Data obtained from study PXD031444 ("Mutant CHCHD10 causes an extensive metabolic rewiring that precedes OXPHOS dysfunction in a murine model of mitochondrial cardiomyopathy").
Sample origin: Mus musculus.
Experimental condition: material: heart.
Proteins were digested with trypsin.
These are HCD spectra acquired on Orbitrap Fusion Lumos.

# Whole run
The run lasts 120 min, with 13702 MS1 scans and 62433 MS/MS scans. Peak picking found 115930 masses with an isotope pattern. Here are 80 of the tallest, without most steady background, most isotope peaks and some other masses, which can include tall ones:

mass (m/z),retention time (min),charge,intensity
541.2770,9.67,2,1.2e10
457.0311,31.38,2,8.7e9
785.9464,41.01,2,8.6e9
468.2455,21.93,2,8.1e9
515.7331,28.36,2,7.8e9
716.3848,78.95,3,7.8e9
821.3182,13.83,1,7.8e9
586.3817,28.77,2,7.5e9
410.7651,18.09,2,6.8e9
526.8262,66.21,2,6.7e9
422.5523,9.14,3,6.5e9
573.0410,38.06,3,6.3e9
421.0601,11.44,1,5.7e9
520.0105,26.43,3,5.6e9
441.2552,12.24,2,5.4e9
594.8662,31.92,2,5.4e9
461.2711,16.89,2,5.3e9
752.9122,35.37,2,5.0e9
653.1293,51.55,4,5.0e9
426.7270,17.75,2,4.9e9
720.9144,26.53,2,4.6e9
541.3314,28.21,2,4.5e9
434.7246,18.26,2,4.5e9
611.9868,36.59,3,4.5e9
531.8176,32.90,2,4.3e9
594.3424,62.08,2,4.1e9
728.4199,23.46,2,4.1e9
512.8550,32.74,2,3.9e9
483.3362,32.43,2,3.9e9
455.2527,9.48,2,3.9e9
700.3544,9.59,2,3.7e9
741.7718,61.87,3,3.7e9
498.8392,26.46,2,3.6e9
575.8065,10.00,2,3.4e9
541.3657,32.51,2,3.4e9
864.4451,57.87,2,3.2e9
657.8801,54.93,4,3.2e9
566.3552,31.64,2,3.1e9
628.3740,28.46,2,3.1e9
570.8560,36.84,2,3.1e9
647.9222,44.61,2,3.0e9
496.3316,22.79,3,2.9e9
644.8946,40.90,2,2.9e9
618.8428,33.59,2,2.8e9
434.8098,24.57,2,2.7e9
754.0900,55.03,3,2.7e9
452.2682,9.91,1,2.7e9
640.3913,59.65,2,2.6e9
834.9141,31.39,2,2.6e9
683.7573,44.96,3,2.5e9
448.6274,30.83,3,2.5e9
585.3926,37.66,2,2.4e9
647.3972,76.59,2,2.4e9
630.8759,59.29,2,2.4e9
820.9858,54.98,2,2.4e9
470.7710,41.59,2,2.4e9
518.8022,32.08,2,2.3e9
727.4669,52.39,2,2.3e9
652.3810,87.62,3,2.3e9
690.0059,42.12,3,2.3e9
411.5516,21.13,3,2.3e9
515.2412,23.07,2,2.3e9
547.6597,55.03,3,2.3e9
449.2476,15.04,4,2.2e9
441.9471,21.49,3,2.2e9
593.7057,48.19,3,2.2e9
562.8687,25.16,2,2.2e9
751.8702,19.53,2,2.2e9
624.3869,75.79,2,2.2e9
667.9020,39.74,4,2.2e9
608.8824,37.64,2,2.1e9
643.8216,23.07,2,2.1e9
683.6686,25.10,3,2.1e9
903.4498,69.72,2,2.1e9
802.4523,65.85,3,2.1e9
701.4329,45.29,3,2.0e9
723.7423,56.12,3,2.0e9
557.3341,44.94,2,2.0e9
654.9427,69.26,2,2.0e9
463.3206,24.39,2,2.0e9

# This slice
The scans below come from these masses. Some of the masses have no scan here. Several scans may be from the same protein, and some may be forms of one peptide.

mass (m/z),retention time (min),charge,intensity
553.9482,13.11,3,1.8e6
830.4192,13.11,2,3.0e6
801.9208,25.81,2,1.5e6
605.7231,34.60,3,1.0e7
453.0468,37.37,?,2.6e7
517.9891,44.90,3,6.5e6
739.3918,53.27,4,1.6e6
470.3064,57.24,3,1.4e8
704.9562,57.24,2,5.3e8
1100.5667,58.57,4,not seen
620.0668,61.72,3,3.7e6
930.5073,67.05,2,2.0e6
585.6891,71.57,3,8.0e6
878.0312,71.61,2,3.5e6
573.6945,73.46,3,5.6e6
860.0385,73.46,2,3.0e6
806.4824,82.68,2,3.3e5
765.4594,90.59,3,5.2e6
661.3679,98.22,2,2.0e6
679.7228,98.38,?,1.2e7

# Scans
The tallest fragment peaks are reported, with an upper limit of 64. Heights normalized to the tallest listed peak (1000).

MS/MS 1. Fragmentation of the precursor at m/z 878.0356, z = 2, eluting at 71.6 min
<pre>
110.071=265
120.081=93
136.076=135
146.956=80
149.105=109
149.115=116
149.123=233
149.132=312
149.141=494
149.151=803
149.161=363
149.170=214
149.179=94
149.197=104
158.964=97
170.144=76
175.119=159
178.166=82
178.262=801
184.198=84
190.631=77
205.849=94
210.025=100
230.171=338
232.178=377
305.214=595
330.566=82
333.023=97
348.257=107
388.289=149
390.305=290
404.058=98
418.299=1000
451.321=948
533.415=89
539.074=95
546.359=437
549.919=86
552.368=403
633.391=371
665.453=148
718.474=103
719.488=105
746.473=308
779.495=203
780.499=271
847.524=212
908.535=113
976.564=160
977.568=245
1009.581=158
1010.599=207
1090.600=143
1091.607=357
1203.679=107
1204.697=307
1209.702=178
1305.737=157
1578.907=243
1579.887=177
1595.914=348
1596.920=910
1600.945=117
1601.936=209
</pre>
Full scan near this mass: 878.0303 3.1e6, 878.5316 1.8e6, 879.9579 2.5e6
Match: (+304.21)-LQSLTENLTK(+304.21) - good
Source protein: Desmoplakin (Dsp, E9Q557)
Peaks accounted for:
<pre>
110.071=265 "?"
120.081=93 "?"
136.076=135 "?"
146.956=80 "?"
149.105=109 "?"
149.115=116 "?"
149.123=233 "?"
149.132=312 "?"
149.141=494 "?"
149.151=803 "?"
149.161=363 "?"
149.170=214 "?"
149.179=94 "?"
149.197=104 "?"
158.964=97 "?"
170.144=76 "?"
175.119=159 "?"
178.166=82 "?"
178.262=801 "?"
184.198=84 "?"
190.631=77 "?"
205.849=94 "?"
210.025=100 "?"
230.171=338 "?"
232.178=377 "?"
305.214=595 "tag ion"
330.566=82 "?"
333.023=97 "?"
348.257=107 "?"
388.289=149 "?"
390.305=290 "a1+"
404.058=98 "?"
418.299=1000 "b1+"
451.321=948 "y1+"
533.415=89 "?"
539.074=95 "?"
546.359=437 "b2+"
549.919=86 "?"
552.368=403 "y2+"
633.391=371 "b3+"
665.453=148 "y3+"
718.474=103 "a4+"
719.488=105 "?"
746.473=308 "b4+"
779.495=203 "y4+"
780.499=271 "?"
847.524=212 "b5+"
908.535=113 "y5+"
976.564=160 "b6+"
977.568=245 "?"
1009.581=158 "y6+"
1010.599=207 "?"
1090.600=143 "b7+"
1091.607=357 "?"
1203.679=107 "?"
1204.697=307 "?"
1209.702=178 "y8+"
1305.737=157 "?"
1578.907=243 "?"
1579.887=177 "?"
1595.914=348 "?"
1596.920=910 "?"
1600.945=117 "?"
1601.936=209 "?"
</pre>

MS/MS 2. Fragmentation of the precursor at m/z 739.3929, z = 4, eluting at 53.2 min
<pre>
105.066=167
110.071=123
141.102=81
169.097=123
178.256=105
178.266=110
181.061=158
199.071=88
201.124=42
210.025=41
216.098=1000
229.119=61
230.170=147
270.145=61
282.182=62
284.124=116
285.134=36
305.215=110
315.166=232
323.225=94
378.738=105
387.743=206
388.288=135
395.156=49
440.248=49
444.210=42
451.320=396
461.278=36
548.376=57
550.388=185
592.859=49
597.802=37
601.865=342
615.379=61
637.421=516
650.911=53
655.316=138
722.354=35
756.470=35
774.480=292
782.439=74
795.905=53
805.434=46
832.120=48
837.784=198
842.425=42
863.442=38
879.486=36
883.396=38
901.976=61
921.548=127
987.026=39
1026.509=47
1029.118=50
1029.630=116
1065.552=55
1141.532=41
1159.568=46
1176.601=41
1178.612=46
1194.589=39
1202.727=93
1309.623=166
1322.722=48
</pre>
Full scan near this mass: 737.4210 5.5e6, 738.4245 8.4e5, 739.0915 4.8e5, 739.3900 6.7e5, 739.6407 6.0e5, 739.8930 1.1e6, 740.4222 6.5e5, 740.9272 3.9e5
Match: SQVEPADYK(+304.21)ADEDPALFHSVK(+304.21) - firm
Source protein: Phosphatidylinositol transfer protein beta isoform (Pitpnb, P53811)
Peaks accounted for:
<pre>
105.066=167 "?"
110.071=123 "imm. H"
141.102=81 "int. PA-CO"
169.097=123 "int. PA"
178.256=105 "?"
178.266=110 "?"
181.061=158 "?"
199.071=88 "b2-NH3+"
201.124=42 "int. VE-CO"
210.025=41 "?"
216.098=1000 "b2+"
229.119=61 "int. VE"
230.170=147 "?"
270.145=61 "?"
282.182=62 "int. PAL"
284.124=116 "int. PAD"
285.134=36 "int. FH"
305.215=110 "tag ion"
315.166=232 "b3+"
323.225=94 "?"
378.738=105 "y4-H2O++"
387.743=206 "y4++"
388.288=135 "?"
395.156=49 "?"
440.248=49 "?"
444.210=42 "b4+"
451.320=396 "y1+"
461.278=36 "y5++"
548.376=57 "?"
550.388=185 "y2+"
592.859=49 "y8-H2O++"
597.802=37 "?"
601.865=342 "y8++"
615.379=61 "?"
637.421=516 "y3+"
650.911=53 "?"
655.316=138 "?"
722.354=35 "?"
756.470=35 "y4-H2O+"
774.480=292 "y4+"
782.439=74 "int. ADYK(+304.21)"
795.905=53 "?"
805.434=46 "y16+++"
832.120=48 "?"
837.784=198 "y17+++"
842.425=42 "?"
863.442=38 "?"
879.486=36 "int. PADYK(+304.21)"
883.396=38 "?"
901.976=61 "?"
921.548=127 "y5+"
987.026=39 "?"
1026.509=47 "?"
1029.118=50 "?"
1029.630=116 "?"
1065.552=55 "?"
1141.532=41 "?"
1159.568=46 "b18++"
1176.601=41 "?"
1178.612=46 "?"
1194.589=39 "?"
1202.727=93 "y8+"
1309.623=166 "?"
1322.722=48 "?"
</pre>

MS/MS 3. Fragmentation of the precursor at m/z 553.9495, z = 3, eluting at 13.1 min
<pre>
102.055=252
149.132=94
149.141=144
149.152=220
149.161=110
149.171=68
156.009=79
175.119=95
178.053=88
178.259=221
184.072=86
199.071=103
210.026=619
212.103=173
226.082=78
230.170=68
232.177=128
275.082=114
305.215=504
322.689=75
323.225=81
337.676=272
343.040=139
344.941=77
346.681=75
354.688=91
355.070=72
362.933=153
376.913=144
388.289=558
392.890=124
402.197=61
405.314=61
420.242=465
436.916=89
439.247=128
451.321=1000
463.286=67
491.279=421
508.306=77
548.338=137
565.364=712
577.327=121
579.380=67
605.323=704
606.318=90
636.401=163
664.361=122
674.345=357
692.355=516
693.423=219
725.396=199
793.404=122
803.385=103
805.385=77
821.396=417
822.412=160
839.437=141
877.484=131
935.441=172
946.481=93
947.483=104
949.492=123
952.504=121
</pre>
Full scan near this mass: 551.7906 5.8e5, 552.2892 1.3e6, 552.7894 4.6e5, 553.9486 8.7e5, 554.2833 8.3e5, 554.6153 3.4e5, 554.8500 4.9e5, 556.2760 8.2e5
Match: (+304.21)-DANSENC(+57.02)NK(+304.21) - firm
Source protein: Desmoplakin (Dsp, E9Q557)
Peaks accounted for:
<pre>
102.055=252 "imm. E"
149.132=94 "?"
149.141=144 "?"
149.152=220 "?"
149.161=110 "?"
149.171=68 "?"
156.009=79 "?"
175.119=95 "?"
178.053=88 "?"
178.259=221 "?"
184.072=86 "?"
199.071=103 "?"
210.026=619 "?"
212.103=173 "?"
226.082=78 "?"
230.170=68 "?"
232.177=128 "?"
275.082=114 "int. NC(+57.02)"
305.215=504 "tag ion"
322.689=75 "?"
323.225=81 "?"
337.676=272 "?"
343.040=139 "?"
344.941=77 "?"
346.681=75 "?"
354.688=91 "y3-NH3++"
355.070=72 "?"
362.933=153 "?"
376.913=144 "?"
388.289=558 "?"
392.890=124 "?"
402.197=61 "?"
405.314=61 "?"
420.242=465 "b1+"
436.916=89 "?"
439.247=128 "?"
451.321=1000 "y1+"
463.286=67 "a2+"
491.279=421 "b2+"
508.306=77 "?"
548.338=137 "y2-NH3+"
565.364=712 "y2+"
577.327=121 "a3+"
579.380=67 "?"
605.323=704 "b3+"
606.318=90 "?"
636.401=163 "?"
664.361=122 "a4+"
674.345=357 "b4-H2O+"
692.355=516 "b4+"
693.423=219 "?"
725.396=199 "y3+"
793.404=122 "a5+"
803.385=103 "b5-H2O+"
805.385=77 "?"
821.396=417 "b5+"
822.412=160 "y4-NH3+"
839.437=141 "y4+"
877.484=131 "?"
935.441=172 "b6+"
946.481=93 "?"
947.483=104 "?"
949.492=123 "?"
952.504=121 "?"
</pre>

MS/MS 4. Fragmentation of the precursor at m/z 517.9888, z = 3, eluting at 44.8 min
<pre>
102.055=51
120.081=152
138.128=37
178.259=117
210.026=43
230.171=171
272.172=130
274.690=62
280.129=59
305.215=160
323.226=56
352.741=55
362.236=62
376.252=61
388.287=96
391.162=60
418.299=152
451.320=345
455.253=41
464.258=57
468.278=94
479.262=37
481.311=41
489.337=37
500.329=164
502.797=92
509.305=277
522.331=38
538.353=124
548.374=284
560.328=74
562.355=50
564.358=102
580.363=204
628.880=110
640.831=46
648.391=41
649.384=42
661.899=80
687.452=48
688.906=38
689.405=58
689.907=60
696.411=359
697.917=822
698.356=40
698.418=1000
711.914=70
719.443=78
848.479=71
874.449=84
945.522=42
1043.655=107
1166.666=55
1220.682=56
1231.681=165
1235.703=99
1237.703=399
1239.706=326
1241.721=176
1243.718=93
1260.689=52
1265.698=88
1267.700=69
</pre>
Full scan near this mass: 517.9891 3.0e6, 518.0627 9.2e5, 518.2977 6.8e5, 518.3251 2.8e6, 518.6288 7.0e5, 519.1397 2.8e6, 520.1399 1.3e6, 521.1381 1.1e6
Match: (+304.21)-GFPLERPK(+304.21) - firm
Source protein: Citrate synthase, mitochondrial (Cs, Q9CZU6)
Peaks accounted for:
<pre>
102.055=51 "imm. E"
120.081=152 "imm. F"
138.128=37 "?"
178.259=117 "?"
210.026=43 "?"
230.171=171 "?"
272.172=130 "?"
274.690=62 "y2++"
280.129=59 "?"
305.215=160 "tag ion"
323.226=56 "?"
352.741=55 "y3++"
362.236=62 "b1+"
376.252=61 "?"
388.287=96 "?"
391.162=60 "?"
418.299=152 "?"
451.320=345 "y1+"
455.253=41 "?"
464.258=57 "?"
468.278=94 "?"
479.262=37 "?"
481.311=41 "a2+"
489.337=37 "?"
500.329=164 "?"
502.797=92 "b6++"
509.305=277 "b2+"
522.331=38 "y6++"
538.353=124 "?"
548.374=284 "y2+"
560.328=74 "?"
562.355=50 "?"
564.358=102 "?"
580.363=204 "?"
628.880=110 "?"
640.831=46 "?"
648.391=41 "?"
649.384=42 "?"
661.899=80 "?"
687.452=48 "y3-NH3+"
688.906=38 "?"
689.405=58 "?"
689.907=60 "?"
696.411=359 "?"
697.917=822 "?"
698.356=40 "?"
698.418=1000 "?"
711.914=70 "?"
719.443=78 "b4+"
848.479=71 "b5+"
874.449=84 "?"
945.522=42 "?"
1043.655=107 "y6+"
1166.666=55 "?"
1220.682=56 "?"
1231.681=165 "?"
1235.703=99 "?"
1237.703=399 "?"
1239.706=326 "?"
1241.721=176 "?"
1243.718=93 "?"
1260.689=52 "?"
1265.698=88 "?"
1267.700=69 "?"
</pre>

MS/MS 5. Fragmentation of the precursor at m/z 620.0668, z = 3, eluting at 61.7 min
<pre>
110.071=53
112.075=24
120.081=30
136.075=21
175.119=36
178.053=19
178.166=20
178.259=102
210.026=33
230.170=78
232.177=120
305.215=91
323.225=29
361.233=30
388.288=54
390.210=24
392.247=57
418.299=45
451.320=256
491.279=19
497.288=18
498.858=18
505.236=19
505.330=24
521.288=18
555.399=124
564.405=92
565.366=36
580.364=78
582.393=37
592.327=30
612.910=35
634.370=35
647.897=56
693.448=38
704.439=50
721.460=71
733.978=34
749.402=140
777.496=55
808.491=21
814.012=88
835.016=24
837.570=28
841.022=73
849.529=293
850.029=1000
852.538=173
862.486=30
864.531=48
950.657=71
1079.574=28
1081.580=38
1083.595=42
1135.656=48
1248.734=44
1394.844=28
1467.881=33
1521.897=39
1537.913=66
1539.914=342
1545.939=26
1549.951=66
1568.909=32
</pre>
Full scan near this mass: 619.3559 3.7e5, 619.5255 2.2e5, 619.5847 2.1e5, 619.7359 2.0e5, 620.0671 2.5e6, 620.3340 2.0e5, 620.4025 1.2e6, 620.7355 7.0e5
Match: (+304.21)-SLEDLK(+304.21)LK(+304.21) - firm
Source protein: Desmoplakin (Dsp, E9Q557) (or a close relative)
Peaks accounted for:
<pre>
110.071=53 "?"
112.075=24 "?"
120.081=30 "?"
136.075=21 "?"
175.119=36 "?"
178.053=19 "?"
178.166=20 "?"
178.259=102 "?"
210.026=33 "?"
230.170=78 "?"
232.177=120 "?"
305.215=91 "tag ion"
323.225=29 "?"
361.233=30 "?"
388.288=54 "?"
390.210=24 "?"
392.247=57 "b1+"
418.299=45 "?"
451.320=256 "y1+"
491.279=19 "?"
497.288=18 "?"
498.858=18 "y3++"
505.236=19 "?"
505.330=24 "b2+"
521.288=18 "?"
555.399=124 "y4++"
564.405=92 "y2+"
565.366=36 "?"
580.364=78 "?"
582.393=37 "?"
592.327=30 "?"
612.910=35 "y5++"
634.370=35 "b3+"
647.897=56 "b6++"
693.448=38 "?"
704.439=50 "b7++"
721.460=71 "?"
733.978=34 "y7++"
749.402=140 "b4+"
777.496=55 "?"
808.491=21 "?"
814.012=88 "?"
835.016=24 "?"
837.570=28 "?"
841.022=73 "?"
849.529=293 "?"
850.029=1000 "?"
852.538=173 "?"
862.486=30 "b5+"
864.531=48 "?"
950.657=71 "?"
1079.574=28 "?"
1081.580=38 "?"
1083.595=42 "?"
1135.656=48 "?"
1248.734=44 "?"
1394.844=28 "?"
1467.881=33 "?"
1521.897=39 "?"
1537.913=66 "?"
1539.914=342 "?"
1545.939=26 "?"
1549.951=66 "?"
1568.909=32 "?"
</pre>

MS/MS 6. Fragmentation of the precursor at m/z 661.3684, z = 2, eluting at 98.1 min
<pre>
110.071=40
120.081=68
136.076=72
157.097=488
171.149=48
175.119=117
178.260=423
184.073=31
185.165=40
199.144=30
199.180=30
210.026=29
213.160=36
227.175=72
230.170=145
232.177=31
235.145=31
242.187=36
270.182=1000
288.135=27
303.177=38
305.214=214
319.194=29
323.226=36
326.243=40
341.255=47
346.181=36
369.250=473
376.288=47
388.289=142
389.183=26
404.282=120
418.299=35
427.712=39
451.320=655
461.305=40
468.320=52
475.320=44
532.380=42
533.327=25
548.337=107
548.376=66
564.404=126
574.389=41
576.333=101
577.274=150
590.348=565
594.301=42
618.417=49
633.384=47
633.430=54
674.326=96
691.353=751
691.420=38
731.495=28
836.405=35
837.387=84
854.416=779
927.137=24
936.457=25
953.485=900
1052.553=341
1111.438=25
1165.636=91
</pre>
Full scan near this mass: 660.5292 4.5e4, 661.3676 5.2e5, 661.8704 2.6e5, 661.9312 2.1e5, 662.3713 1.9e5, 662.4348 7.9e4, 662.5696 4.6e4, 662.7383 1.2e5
Match: unknown

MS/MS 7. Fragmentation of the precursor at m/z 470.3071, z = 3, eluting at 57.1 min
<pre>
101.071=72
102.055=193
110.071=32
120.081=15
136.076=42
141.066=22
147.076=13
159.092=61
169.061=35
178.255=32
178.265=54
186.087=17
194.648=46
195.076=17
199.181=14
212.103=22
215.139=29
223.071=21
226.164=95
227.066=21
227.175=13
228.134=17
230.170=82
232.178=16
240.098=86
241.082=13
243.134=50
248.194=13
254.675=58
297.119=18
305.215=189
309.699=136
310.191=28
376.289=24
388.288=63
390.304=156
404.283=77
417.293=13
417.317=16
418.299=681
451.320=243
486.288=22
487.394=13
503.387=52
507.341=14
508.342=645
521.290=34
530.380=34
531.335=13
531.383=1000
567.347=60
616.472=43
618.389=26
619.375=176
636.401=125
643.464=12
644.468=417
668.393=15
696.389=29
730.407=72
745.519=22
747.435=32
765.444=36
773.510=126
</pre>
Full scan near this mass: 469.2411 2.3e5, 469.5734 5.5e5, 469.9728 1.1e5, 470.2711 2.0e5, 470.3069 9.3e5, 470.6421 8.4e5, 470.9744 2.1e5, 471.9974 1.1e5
Match: (+304.21)-ILLEQGK(+304.21) - good
Source protein: Citrate synthase, mitochondrial (Cs, Q9CZU6) (or a close relative)
Peaks accounted for:
<pre>
101.071=72 "imm. Q"
102.055=193 "imm. E"
110.071=32 "?"
120.081=15 "?"
136.076=42 "?"
141.066=22 "?"
147.076=13 "?"
159.092=61 "?"
169.061=35 "?"
178.255=32 "?"
178.265=54 "?"
186.087=17 "int. QG"
194.648=46 "?"
195.076=17 "?"
199.181=14 "int. LL-CO"
212.103=22 "?"
215.139=29 "int. LE-CO"
223.071=21 "?"
226.164=95 "y1++"
227.066=21 "?"
227.175=13 "int. LL"
228.134=17 "?"
230.170=82 "?"
232.178=16 "?"
240.098=86 "?"
241.082=13 "?"
243.134=50 "int. LE"
248.194=13 "?"
254.675=58 "y2++"
297.119=18 "?"
305.215=189 "tag ion"
309.699=136 "?"
310.191=28 "y3-NH3++"
376.289=24 "?"
388.288=63 "?"
390.304=156 "a1+"
404.283=77 "?"
417.293=13 "?"
417.317=16 "?"
418.299=681 "b1+"
451.320=243 "y1+"
486.288=22 "?"
487.394=13 "?"
503.387=52 "a2+"
507.341=14 "?"
508.342=645 "y2+"
521.290=34 "?"
530.380=34 "?"
531.335=13 "?"
531.383=1000 "b2+"
567.347=60 "?"
616.472=43 "a3+"
618.389=26 "y3-H2O+"
619.375=176 "y3-NH3+"
636.401=125 "y3+"
643.464=12 "?"
644.468=417 "b3+"
668.393=15 "?"
696.389=29 "?"
730.407=72 "?"
745.519=22 "a4+"
747.435=32 "y4-H2O+"
765.444=36 "y4+"
773.510=126 "b4+"
</pre>

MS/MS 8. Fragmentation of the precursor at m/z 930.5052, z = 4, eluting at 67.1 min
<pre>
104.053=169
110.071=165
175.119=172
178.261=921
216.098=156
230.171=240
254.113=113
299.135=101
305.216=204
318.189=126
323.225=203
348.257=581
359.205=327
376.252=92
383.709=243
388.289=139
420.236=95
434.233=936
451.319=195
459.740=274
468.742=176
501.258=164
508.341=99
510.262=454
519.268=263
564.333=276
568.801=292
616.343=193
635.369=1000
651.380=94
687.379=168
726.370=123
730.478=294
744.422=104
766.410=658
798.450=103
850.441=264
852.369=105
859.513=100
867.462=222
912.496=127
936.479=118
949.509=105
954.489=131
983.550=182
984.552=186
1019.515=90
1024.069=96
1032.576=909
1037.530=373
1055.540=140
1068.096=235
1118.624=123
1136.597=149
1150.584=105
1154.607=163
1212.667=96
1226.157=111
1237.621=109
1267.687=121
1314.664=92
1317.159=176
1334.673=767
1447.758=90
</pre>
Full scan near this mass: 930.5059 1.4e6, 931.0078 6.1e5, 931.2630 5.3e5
Match: (+304.21)-STAAMTSTVLTNTAPSK(+304.21)LPSNSVYAGTVPSR isolated at M+1 - good / (+304.21)-STAAMTSTVLTN(+0.98)TAPSK(+304.21)LPSNSVYAGTVPSR - speculative
The extra dalton could be deamidation or an isotope peak.
Source protein: Mitochondrial antiviral-signaling protein (Mavs, Q8VCF0)
Fragments explained for the leading candidate:
<pre>
104.053=169 "imm. M"
110.071=165 "?"
175.119=172 "y1+"
178.261=921 "?"
216.098=156 "int. TN"
230.171=240 "?"
254.113=113 "?"
299.135=101 "int. PSN"
305.216=204 "tag ion"
318.189=126 "?"
323.225=203 "?"
348.257=581 "?"
359.205=327 "y3+"
376.252=92 "?"
383.709=243 "?"
388.289=139 "?"
420.236=95 "?"
434.233=936 "?"
451.319=195 "?"
459.740=274 "?"
468.742=176 "?"
501.258=164 "?"
508.341=99 "?"
510.262=454 "y10-NH3++"
519.268=263 "?"
564.333=276 "b3+"
568.801=292 "?"
616.343=193 "y6+"
635.369=1000 "b4+"
651.380=94 "?"
687.379=168 "y7+"
726.370=123 "?"
730.478=294 "int. PSK(+304.21)L"
744.422=104 "?"
766.410=658 "b5+"
798.450=103 "?"
850.441=264 "y8+"
852.369=105 "?"
859.513=100 "?"
867.462=222 "b6+"
912.496=127 "?"
936.479=118 "b7-H2O+"
949.509=105 "y9+"
954.489=131 "b7+"
983.550=182 "?"
984.552=186 "?"
1019.515=90 "y10-NH3+"
1024.069=96 "y17-NH3++"
1032.576=909 "y17++"
1037.530=373 "b8-H2O+"
1055.540=140 "b8+"
1068.096=235 "y18++"
1118.624=123 "y19++"
1136.597=149 "b9-H2O+"
1150.584=105 "y11+"
1154.607=163 "b9+"
1212.667=96 "?"
1226.157=111 "y21++"
1237.621=109 "y12+"
1267.687=121 "b10+"
1314.664=92 "?"
1317.159=176 "?"
1334.673=767 "y13+"
1447.758=90 "y14+"
</pre>

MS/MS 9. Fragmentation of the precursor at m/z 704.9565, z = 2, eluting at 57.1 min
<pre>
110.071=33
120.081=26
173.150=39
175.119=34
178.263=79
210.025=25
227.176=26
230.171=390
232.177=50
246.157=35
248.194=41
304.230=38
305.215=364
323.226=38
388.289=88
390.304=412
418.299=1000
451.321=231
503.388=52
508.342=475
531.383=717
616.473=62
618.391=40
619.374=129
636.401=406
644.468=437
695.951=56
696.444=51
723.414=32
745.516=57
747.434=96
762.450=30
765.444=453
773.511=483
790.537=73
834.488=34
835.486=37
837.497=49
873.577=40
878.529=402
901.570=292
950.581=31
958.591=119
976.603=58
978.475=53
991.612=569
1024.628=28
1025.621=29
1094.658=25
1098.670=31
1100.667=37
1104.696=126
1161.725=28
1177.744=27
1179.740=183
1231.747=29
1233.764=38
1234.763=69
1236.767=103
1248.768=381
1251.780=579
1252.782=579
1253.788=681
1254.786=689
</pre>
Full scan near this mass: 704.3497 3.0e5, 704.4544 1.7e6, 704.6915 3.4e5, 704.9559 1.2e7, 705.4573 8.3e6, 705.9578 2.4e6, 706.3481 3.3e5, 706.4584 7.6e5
The same neutral mass as scan 7, in a different charge state and at about the same time. Shared peaks include that scan's b1+, b2+, b3+, b4+, y1+, y2+, y3+ and y4+.
Match: (+304.21)-ILLEQGK(+304.21) - firm
Source protein: Citrate synthase, mitochondrial (Cs, Q9CZU6) (or a close relative)
Peaks accounted for:
<pre>
110.071=33 "?"
120.081=26 "?"
173.150=39 "?"
175.119=34 "?"
178.263=79 "?"
210.025=25 "?"
227.176=26 "int. LL"
230.171=390 "?"
232.177=50 "?"
246.157=35 "?"
248.194=41 "?"
304.230=38 "?"
305.215=364 "tag ion"
323.226=38 "?"
388.289=88 "?"
390.304=412 "a1+"
418.299=1000 "b1+"
451.321=231 "y1+"
503.388=52 "a2+"
508.342=475 "y2+"
531.383=717 "b2+"
616.473=62 "a3+"
618.391=40 "y3-H2O+"
619.374=129 "y3-NH3+"
636.401=406 "y3+"
644.468=437 "b3+"
695.951=56 "prec-H2O++"
696.444=51 "prec-NH3++"
723.414=32 "?"
745.516=57 "a4+"
747.434=96 "y4-H2O+"
762.450=30 "?"
765.444=453 "y4+"
773.511=483 "b4+"
790.537=73 "?"
834.488=34 "?"
835.486=37 "?"
837.497=49 "?"
873.577=40 "a5+"
878.529=402 "y5+"
901.570=292 "b5+"
950.581=31 "?"
958.591=119 "b6+"
976.603=58 "?"
978.475=53 "?"
991.612=569 "y6+"
1024.628=28 "?"
1025.621=29 "?"
1094.658=25 "?"
1098.670=31 "?"
1100.667=37 "?"
1104.696=126 "?"
1161.725=28 "?"
1177.744=27 "?"
1179.740=183 "?"
1231.747=29 "?"
1233.764=38 "?"
1234.763=69 "?"
1236.767=103 "?"
1248.768=381 "?"
1251.780=579 "?"
1252.782=579 "?"
1253.788=681 "?"
1254.786=689 "?"
</pre>

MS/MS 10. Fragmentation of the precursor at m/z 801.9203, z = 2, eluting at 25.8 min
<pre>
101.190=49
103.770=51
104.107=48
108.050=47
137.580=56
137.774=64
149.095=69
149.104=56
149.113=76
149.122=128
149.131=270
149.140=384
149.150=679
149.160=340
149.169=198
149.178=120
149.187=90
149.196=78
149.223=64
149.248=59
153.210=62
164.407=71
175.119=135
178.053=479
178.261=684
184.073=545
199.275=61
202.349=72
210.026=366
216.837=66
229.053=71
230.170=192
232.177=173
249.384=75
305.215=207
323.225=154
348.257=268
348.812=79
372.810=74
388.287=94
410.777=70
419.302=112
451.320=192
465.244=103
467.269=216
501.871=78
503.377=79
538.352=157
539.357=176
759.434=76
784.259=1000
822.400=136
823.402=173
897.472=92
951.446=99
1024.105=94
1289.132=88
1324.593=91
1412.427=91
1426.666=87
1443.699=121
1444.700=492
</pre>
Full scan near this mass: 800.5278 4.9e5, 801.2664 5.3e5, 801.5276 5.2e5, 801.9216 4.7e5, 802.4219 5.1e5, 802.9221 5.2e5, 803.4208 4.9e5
Match: (+304.21)-C(+57.02)LEDENSK(+304.21) - good
Source protein: Desmoplakin (Dsp, E9Q557)
Peaks accounted for:
<pre>
101.190=49 "?"
103.770=51 "?"
104.107=48 "?"
108.050=47 "?"
137.580=56 "?"
137.774=64 "?"
149.095=69 "?"
149.104=56 "?"
149.113=76 "?"
149.122=128 "?"
149.131=270 "?"
149.140=384 "?"
149.150=679 "?"
149.160=340 "?"
149.169=198 "?"
149.178=120 "?"
149.187=90 "?"
149.196=78 "?"
149.223=64 "?"
149.248=59 "?"
153.210=62 "?"
164.407=71 "?"
175.119=135 "?"
178.053=479 "?"
178.261=684 "?"
184.073=545 "?"
199.275=61 "?"
202.349=72 "?"
210.026=366 "?"
216.837=66 "?"
229.053=71 "?"
230.170=192 "?"
232.177=173 "?"
249.384=75 "?"
305.215=207 "tag ion"
323.225=154 "?"
348.257=268 "?"
348.812=79 "?"
372.810=74 "?"
388.287=94 "?"
410.777=70 "?"
419.302=112 "?"
451.320=192 "y1+"
465.244=103 "b1+"
467.269=216 "?"
501.871=78 "?"
503.377=79 "?"
538.352=157 "y2+"
539.357=176 "?"
759.434=76 "?"
784.259=1000 "?"
822.400=136 "b4+"
823.402=173 "?"
897.472=92 "?"
951.446=99 "b5+"
1024.105=94 "?"
1289.132=88 "?"
1324.593=91 "?"
1412.427=91 "?"
1426.666=87 "?"
1443.699=121 "?"
1444.700=492 "?"
</pre>

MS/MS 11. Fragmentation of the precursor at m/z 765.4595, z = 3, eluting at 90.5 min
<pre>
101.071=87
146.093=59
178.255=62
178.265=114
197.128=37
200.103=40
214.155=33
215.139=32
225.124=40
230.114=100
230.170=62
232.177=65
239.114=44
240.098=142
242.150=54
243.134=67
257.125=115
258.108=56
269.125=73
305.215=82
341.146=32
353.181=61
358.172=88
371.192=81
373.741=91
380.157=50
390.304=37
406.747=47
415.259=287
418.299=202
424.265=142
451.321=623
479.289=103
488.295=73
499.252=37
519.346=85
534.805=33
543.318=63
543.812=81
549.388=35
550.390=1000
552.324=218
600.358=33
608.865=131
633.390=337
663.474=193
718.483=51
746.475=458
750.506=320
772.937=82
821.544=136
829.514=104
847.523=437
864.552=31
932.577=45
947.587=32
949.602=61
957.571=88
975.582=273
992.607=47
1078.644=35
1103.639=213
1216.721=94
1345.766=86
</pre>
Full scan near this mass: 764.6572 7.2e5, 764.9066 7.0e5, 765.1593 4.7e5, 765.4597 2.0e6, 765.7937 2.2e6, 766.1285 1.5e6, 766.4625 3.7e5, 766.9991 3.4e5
Match: (+304.21)-ITNLTQQLEQASIVK(+304.21) - firm
Source protein: Desmoplakin (Dsp, E9Q557)
Peaks accounted for:
<pre>
101.071=87 "imm. Q"
146.093=59 "?"
178.255=62 "?"
178.265=114 "?"
197.128=37 "int. LT-H2O"
200.103=40 "int. QA"
214.155=33 "int. QL-CO"
215.139=32 "int. LT"
225.124=40 "int. LE-H2O"
230.114=100 "int. TQ"
230.170=62 "?"
232.177=65 "?"
239.114=44 "?"
240.098=142 "int. EQ-H2O"
242.150=54 "int. QL"
243.134=67 "int. LE"
257.125=115 "int. QQ"
258.108=56 "int. EQ"
269.125=73 "?"
305.215=82 "tag ion"
341.146=32 "?"
353.181=61 "int. QLE-H2O"
358.172=88 "int. TQQ"
371.192=81 "int. QLE"
373.741=91 "?"
380.157=50 "?"
390.304=37 "a1+"
406.747=47 "?"
415.259=287 "?"
418.299=202 "b1+"
424.265=142 "?"
451.321=623 "y1+"
479.289=103 "?"
488.295=73 "?"
499.252=37 "int. QQLE"
519.346=85 "b2+"
534.805=33 "?"
543.318=63 "?"
543.812=81 "?"
549.388=35 "?"
550.390=1000 "y2+"
552.324=218 "?"
600.358=33 "?"
608.865=131 "?"
633.390=337 "b3+"
663.474=193 "y3+"
718.483=51 "a4+"
746.475=458 "b4+"
750.506=320 "y4+"
772.937=82 "?"
821.544=136 "y5+"
829.514=104 "b5-H2O+"
847.523=437 "b5+"
864.552=31 "?"
932.577=45 "y6-NH3+"
947.587=32 "a6+"
949.602=61 "y6+"
957.571=88 "b6-H2O+"
975.582=273 "b6+"
992.607=47 "?"
1078.644=35 "y7+"
1103.639=213 "b7+"
1216.721=94 "b8+"
1345.766=86 "b9+"
</pre>

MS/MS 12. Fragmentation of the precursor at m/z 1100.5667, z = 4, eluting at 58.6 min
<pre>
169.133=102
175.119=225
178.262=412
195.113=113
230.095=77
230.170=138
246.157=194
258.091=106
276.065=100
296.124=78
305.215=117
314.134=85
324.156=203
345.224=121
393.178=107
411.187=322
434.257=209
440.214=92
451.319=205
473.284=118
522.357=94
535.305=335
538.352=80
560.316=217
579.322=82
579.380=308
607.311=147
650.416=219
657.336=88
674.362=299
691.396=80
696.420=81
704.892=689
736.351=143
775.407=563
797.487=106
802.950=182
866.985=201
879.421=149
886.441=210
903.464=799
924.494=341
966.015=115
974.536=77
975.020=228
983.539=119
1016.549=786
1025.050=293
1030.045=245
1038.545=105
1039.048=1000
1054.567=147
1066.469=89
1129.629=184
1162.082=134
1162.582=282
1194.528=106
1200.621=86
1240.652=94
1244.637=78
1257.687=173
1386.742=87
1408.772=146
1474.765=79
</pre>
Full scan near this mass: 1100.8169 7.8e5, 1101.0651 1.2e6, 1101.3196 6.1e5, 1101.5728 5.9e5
Match: (+304.21)-ETPSC(+57.02)PK(+304.21)PVQDTQPPESPVENSEQLLQTNSGAVAR - firm
Source protein: Mitochondrial antiviral-signaling protein (Mavs, Q8VCF0)
Peaks accounted for:
<pre>
169.133=102 "?"
175.119=225 "y1+"
178.262=412 "?"
195.113=113 "int. PP"
230.095=77 "int. C(+57.02)P-CO"
230.170=138 "?"
246.157=194 "y2+"
258.091=106 "int. C(+57.02)P"
276.065=100 "?"
296.124=78 "int. PES-H2O"
305.215=117 "tag ion"
314.134=85 "int. PES"
324.156=203 "int. PPE"
345.224=121 "y3+"
393.178=107 "?"
411.187=322 "int. PPES"
434.257=209 "b1+"
440.214=92 "int. PVQD"
451.319=205 "?"
473.284=118 "y5+"
522.357=94 "?"
535.305=335 "b2+"
538.352=80 "?"
560.316=217 "y6+"
579.322=82 "?"
579.380=308 "?"
607.311=147 "int. PPESPV"
650.416=219 "?"
657.336=88 "y7-NH3+"
674.362=299 "y7+"
691.396=80 "?"
696.420=81 "?"
704.892=689 "b7++"
736.351=143 "?"
775.407=563 "y8+"
797.487=106 "?"
802.950=182 "b9++"
866.985=201 "b10++"
879.421=149 "b5+"
886.441=210 "y9-NH3+"
903.464=799 "y9+"
924.494=341 "b11++"
966.015=115 "b12-H2O++"
974.536=77 "?"
975.020=228 "b12++"
983.539=119 "?"
1016.549=786 "y10+"
1025.050=293 "?"
1030.045=245 "b13-H2O++"
1038.545=105 "?"
1039.048=1000 "b13++"
1054.567=147 "?"
1066.469=89 "?"
1129.629=184 "y11+"
1162.082=134 "y22++"
1162.582=282 "y22++ 13C"
1194.528=106 "?"
1200.621=86 "b16++"
1240.652=94 "?"
1244.637=78 "?"
1257.687=173 "y12+"
1386.742=87 "y13+"
1408.772=146 "b7+"
1474.765=79 "?"
</pre>

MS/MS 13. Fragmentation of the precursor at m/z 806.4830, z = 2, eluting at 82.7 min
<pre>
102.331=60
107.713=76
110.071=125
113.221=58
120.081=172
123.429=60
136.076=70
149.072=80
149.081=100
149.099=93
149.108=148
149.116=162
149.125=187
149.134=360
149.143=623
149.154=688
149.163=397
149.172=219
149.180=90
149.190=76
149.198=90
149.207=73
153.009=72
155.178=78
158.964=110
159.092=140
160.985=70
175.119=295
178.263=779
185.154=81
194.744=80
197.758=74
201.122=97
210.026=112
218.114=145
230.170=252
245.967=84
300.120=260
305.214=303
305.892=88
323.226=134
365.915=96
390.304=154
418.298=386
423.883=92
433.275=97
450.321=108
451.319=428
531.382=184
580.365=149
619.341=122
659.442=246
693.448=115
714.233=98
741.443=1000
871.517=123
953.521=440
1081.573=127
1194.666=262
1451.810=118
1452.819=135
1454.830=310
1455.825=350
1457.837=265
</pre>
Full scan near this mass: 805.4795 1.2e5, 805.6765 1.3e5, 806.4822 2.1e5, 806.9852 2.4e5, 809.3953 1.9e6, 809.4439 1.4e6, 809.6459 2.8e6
Match: (+304.21)-ILQPDAPLWVR - firm
Source protein: WD repeat-containing protein 81 (Wdr81, Q5ND34)
Peaks accounted for:
<pre>
102.331=60 "?"
107.713=76 "?"
110.071=125 "?"
113.221=58 "?"
120.081=172 "?"
123.429=60 "?"
136.076=70 "?"
149.072=80 "?"
149.081=100 "?"
149.099=93 "?"
149.108=148 "?"
149.116=162 "?"
149.125=187 "?"
149.134=360 "?"
149.143=623 "?"
149.154=688 "?"
149.163=397 "?"
149.172=219 "?"
149.180=90 "?"
149.190=76 "?"
149.198=90 "?"
149.207=73 "?"
153.009=72 "?"
155.178=78 "?"
158.964=110 "?"
159.092=140 "imm. W"
160.985=70 "?"
175.119=295 "y1+"
178.263=779 "?"
185.154=81 "?"
194.744=80 "?"
197.758=74 "?"
201.122=97 "?"
210.026=112 "?"
218.114=145 "?"
230.170=252 "?"
245.967=84 "?"
300.120=260 "?"
305.214=303 "tag ion"
305.892=88 "?"
323.226=134 "?"
365.915=96 "?"
390.304=154 "a1+"
418.298=386 "b1+"
423.883=92 "?"
433.275=97 "?"
450.321=108 "?"
451.319=428 "?"
531.382=184 "b2+"
580.365=149 "?"
619.341=122 "?"
659.442=246 "b3+"
693.448=115 "?"
714.233=98 "?"
741.443=1000 "y6+"
871.517=123 "b5+"
953.521=440 "y8+"
1081.573=127 "y9+"
1194.666=262 "y10+"
1451.810=118 "?"
1452.819=135 "?"
1454.830=310 "?"
1455.825=350 "?"
1457.837=265 "?"
</pre>

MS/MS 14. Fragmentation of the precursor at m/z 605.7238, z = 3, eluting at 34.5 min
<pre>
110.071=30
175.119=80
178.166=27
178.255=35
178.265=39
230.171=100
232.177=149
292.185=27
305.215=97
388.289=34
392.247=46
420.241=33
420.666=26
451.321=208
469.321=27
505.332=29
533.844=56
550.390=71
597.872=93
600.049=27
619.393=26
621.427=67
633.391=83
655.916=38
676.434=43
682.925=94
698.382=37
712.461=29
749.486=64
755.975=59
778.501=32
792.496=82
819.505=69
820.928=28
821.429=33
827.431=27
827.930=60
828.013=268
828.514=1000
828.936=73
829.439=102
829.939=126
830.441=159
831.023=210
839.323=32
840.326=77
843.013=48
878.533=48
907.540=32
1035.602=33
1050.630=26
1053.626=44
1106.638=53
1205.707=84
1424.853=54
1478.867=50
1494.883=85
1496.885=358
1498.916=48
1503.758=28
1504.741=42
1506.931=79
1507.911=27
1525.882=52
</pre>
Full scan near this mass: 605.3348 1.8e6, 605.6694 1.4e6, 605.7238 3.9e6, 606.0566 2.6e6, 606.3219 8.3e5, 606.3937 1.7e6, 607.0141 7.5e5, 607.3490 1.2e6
Match: (+304.21)-SLK(+304.21)EQAVK(+304.21) - firm
Source protein: Desmoplakin (Dsp, E9Q557)
Peaks accounted for:
<pre>
110.071=30 "?"
175.119=80 "?"
178.166=27 "?"
178.255=35 "?"
178.265=39 "?"
230.171=100 "?"
232.177=149 "?"
292.185=27 "?"
305.215=97 "tag ion"
388.289=34 "?"
392.247=46 "b1+"
420.241=33 "?"
420.666=26 "?"
451.321=208 "y1+"
469.321=27 "b3++"
505.332=29 "b2+"
533.844=56 "b4++"
550.390=71 "y2+"
597.872=93 "b5++"
600.049=27 "prec-NH3+++"
619.393=26 "?"
621.427=67 "y3+"
633.391=83 "b6++"
655.916=38 "y6++"
676.434=43 "?"
682.925=94 "b7++"
698.382=37 "?"
712.461=29 "y7++"
749.486=64 "y4+"
755.975=59 "?"
778.501=32 "?"
792.496=82 "?"
819.505=69 "?"
820.928=28 "?"
821.429=33 "?"
827.431=27 "?"
827.930=60 "?"
828.013=268 "?"
828.514=1000 "?"
828.936=73 "?"
829.439=102 "?"
829.939=126 "?"
830.441=159 "?"
831.023=210 "?"
839.323=32 "?"
840.326=77 "?"
843.013=48 "?"
878.533=48 "y5+"
907.540=32 "?"
1035.602=33 "?"
1050.630=26 "?"
1053.626=44 "?"
1106.638=53 "?"
1205.707=84 "?"
1424.853=54 "?"
1478.867=50 "?"
1494.883=85 "?"
1496.885=358 "?"
1498.916=48 "?"
1503.758=28 "?"
1504.741=42 "?"
1506.931=79 "?"
1507.911=27 "?"
1525.882=52 "?"
</pre>

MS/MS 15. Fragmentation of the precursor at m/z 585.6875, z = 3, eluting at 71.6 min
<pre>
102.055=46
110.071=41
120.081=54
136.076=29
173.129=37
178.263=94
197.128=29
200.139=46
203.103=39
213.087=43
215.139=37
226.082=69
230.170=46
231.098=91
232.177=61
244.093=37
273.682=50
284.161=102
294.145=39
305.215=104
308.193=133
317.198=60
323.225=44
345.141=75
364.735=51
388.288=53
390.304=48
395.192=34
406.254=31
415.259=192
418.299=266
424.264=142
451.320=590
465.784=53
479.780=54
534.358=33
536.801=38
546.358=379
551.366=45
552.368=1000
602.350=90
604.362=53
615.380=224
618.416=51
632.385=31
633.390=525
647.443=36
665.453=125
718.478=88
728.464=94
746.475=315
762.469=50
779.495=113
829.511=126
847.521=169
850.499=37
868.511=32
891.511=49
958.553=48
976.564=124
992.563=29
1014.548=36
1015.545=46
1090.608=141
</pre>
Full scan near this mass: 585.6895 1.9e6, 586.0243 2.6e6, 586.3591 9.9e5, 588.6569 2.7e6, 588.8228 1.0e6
Same neutral mass as scan 1, in a different charge state and at about the same time. The peaks in common include scan 1's b4+, b5+, b6+, b7+, y1+, y2+, y3+ and y4+.
Match: (+304.21)-LQSLTENLTK(+304.21) - firm
Source protein: Desmoplakin (Dsp, E9Q557)
Peaks accounted for:
<pre>
102.055=46 "imm. E"
110.071=41 "?"
120.081=54 "?"
136.076=29 "?"
173.129=37 "?"
178.263=94 "?"
197.128=29 "int. LT-H2O"
200.139=46 "?"
203.103=39 "int. TE-CO"
213.087=43 "int. TE-H2O"
215.139=37 "int. LT"
226.082=69 "int. EN-H2O"
230.170=46 "?"
231.098=91 "int. TE"
232.177=61 "?"
244.093=37 "int. EN"
273.682=50 "?"
284.161=102 "?"
294.145=39 "?"
305.215=104 "tag ion"
308.193=133 "?"
317.198=60 "?"
323.225=44 "?"
345.141=75 "int. TEN"
364.735=51 "?"
388.288=53 "?"
390.304=48 "a1+"
395.192=34 "?"
406.254=31 "?"
415.259=192 "?"
418.299=266 "b1+"
424.264=142 "?"
451.320=590 "y1+"
465.784=53 "?"
479.780=54 "?"
534.358=33 "y2-H2O+"
536.801=38 "?"
546.358=379 "b2+"
551.366=45 "?"
552.368=1000 "y2+"
602.350=90 "?"
604.362=53 "?"
615.380=224 "b3-H2O+"
618.416=51 "?"
632.385=31 "?"
633.390=525 "b3+"
647.443=36 "y3-H2O+"
665.453=125 "y3+"
718.478=88 "a4+"
728.464=94 "b4-H2O+"
746.475=315 "b4+"
762.469=50 "y4-NH3+"
779.495=113 "y4+"
829.511=126 "b5-H2O+"
847.521=169 "b5+"
850.499=37 "?"
868.511=32 "?"
891.511=49 "y5-NH3+"
958.553=48 "b6-H2O+"
976.564=124 "b6+"
992.563=29 "y6-NH3+"
1014.548=36 "?"
1015.545=46 "?"
1090.608=141 "b7+"
</pre>

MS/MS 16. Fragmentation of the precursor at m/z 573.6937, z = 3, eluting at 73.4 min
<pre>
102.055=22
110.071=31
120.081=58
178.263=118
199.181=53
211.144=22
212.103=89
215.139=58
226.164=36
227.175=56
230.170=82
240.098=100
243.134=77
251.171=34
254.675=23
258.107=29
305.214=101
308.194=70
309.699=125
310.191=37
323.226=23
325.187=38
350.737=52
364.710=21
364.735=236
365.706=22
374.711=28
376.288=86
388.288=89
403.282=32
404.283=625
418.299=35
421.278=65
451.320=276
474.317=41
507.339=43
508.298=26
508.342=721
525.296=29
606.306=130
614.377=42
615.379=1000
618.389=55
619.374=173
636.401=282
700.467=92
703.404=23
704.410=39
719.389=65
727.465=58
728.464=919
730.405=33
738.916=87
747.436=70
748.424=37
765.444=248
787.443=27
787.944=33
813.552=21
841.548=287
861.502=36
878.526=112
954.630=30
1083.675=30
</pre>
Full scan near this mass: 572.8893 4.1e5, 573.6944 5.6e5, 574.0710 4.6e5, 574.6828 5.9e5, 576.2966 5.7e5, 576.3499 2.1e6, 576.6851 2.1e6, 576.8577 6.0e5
Compared with scan 7, the neutral mass is about 310.16 Da heavier. The peaks in common include scan 7's y1+, y1++, y2+, y2++, y3+ and y4+. Shifted by that mass: that scan's b1+ to 728.46 (b4+ here), b2+ to 841.55 (b5+ here), b3+ to 954.63 (b6+ here), b4+ to 1083.68 (b7+ here).
Match: (+304.21)-VPNILLEQGK(+304.21) - firm
Source protein: Citrate synthase, mitochondrial (Cs, Q9CZU6)
Peaks accounted for:
<pre>
102.055=22 "imm. E"
110.071=31 "?"
120.081=58 "?"
178.263=118 "?"
199.181=53 "int. IL-CO"
211.144=22 "?"
212.103=89 "int. PN"
215.139=58 "int. LE-CO"
226.164=36 "y1++"
227.175=56 "int. IL"
230.170=82 "?"
240.098=100 "int. EQ-H2O"
243.134=77 "int. LE"
251.171=34 "?"
254.675=23 "y2++"
258.107=29 "int. EQ"
305.214=101 "tag ion"
308.194=70 "?"
309.699=125 "?"
310.191=37 "y3-NH3++"
323.226=23 "?"
325.187=38 "int. PNI"
350.737=52 "?"
364.710=21 "?"
364.735=236 "?"
365.706=22 "?"
374.711=28 "y4-NH3++"
376.288=86 "a1+"
388.288=89 "?"
403.282=32 "?"
404.283=625 "b1+"
418.299=35 "?"
421.278=65 "?"
451.320=276 "y1+"
474.317=41 "?"
507.339=43 "?"
508.298=26 "?"
508.342=721 "y2+"
525.296=29 "?"
606.306=130 "?"
614.377=42 "?"
615.379=1000 "b3+"
618.389=55 "y3-H2O+"
619.374=173 "y3-NH3+"
636.401=282 "y3+"
700.467=92 "a4+"
703.404=23 "?"
704.410=39 "?"
719.389=65 "?"
727.465=58 "?"
728.464=919 "b4+"
730.405=33 "?"
738.916=87 "?"
747.436=70 "y4-H2O+"
748.424=37 "y4-NH3+"
765.444=248 "y4+"
787.443=27 "?"
787.944=33 "?"
813.552=21 "a5+"
841.548=287 "b5+"
861.502=36 "y5-NH3+"
878.526=112 "y5+"
954.630=30 "b6+"
1083.675=30 "b7+"
</pre>

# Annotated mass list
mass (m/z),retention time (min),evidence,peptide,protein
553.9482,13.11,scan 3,(+304.21)-DANSENC(+57.02)NK(+304.21),Dsp
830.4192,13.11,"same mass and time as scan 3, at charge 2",(+304.21)-DANSENC(+57.02)NK(+304.21),Dsp
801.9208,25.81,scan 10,(+304.21)-C(+57.02)LEDENSK(+304.21),Dsp
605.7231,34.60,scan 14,(+304.21)-SLK(+304.21)EQAVK(+304.21),Dsp
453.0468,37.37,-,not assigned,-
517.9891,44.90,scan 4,(+304.21)-GFPLERPK(+304.21),Cs
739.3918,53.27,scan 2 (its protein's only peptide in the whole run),SQVEPADYK(+304.21)ADEDPALFHSVK(+304.21),Pitpnb (rests on one peptide)
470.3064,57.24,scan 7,(+304.21)-ILLEQGK(+304.21),Cs (or a close relative)
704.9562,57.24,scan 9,(+304.21)-ILLEQGK(+304.21),Cs (or a close relative)
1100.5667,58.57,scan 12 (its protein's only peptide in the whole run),(+304.21)-ETPSC(+57.02)PK(+304.21)PVQDTQPPESPVENSEQLLQTNSGAVAR,Mavs (rests on one peptide)
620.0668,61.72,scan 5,(+304.21)-SLEDLK(+304.21)LK(+304.21),Dsp (or a close relative)
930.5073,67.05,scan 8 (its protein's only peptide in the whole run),(+304.21)-STAAMTSTVLTNTAPSK(+304.21)LPSNSVYAGTVPSR isolated at M+1,Mavs (rests on one peptide)
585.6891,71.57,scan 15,(+304.21)-LQSLTENLTK(+304.21),Dsp
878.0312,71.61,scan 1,(+304.21)-LQSLTENLTK(+304.21),Dsp
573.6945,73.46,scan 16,(+304.21)-VPNILLEQGK(+304.21),Cs
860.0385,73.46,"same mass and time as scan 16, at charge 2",(+304.21)-VPNILLEQGK(+304.21),Cs
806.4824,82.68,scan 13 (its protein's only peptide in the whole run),(+304.21)-ILQPDAPLWVR,Wdr81 (rests on one peptide)
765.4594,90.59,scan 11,(+304.21)-ITNLTQQLEQASIVK(+304.21),Dsp
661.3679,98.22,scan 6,not assigned,-
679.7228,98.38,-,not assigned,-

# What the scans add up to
- Scans 1, 3, 5, 10, 11, 14 and 15: 6 peptides of Desmoplakin (Dsp, E9Q557). These scans cover residues 1035-1042, 1058-1066, 1511-1518, 1616-1638 and 1718-1727 of its 2883 residues. 1 of the peptides could also come from a close relative.
- Scans 4, 7, 9 and 16: 3 peptides of Citrate synthase, mitochondrial (Cs, Q9CZU6). These scans cover residues 384-393 and 443-450 of its 464 residues. 1 of the peptides could also come from a close relative.
- Scans 8 and 12: 2 peptides of Mitochondrial antiviral-signaling protein (Mavs, Q8VCF0). These scans cover residues 136-170 and 309-339 of its 503 residues.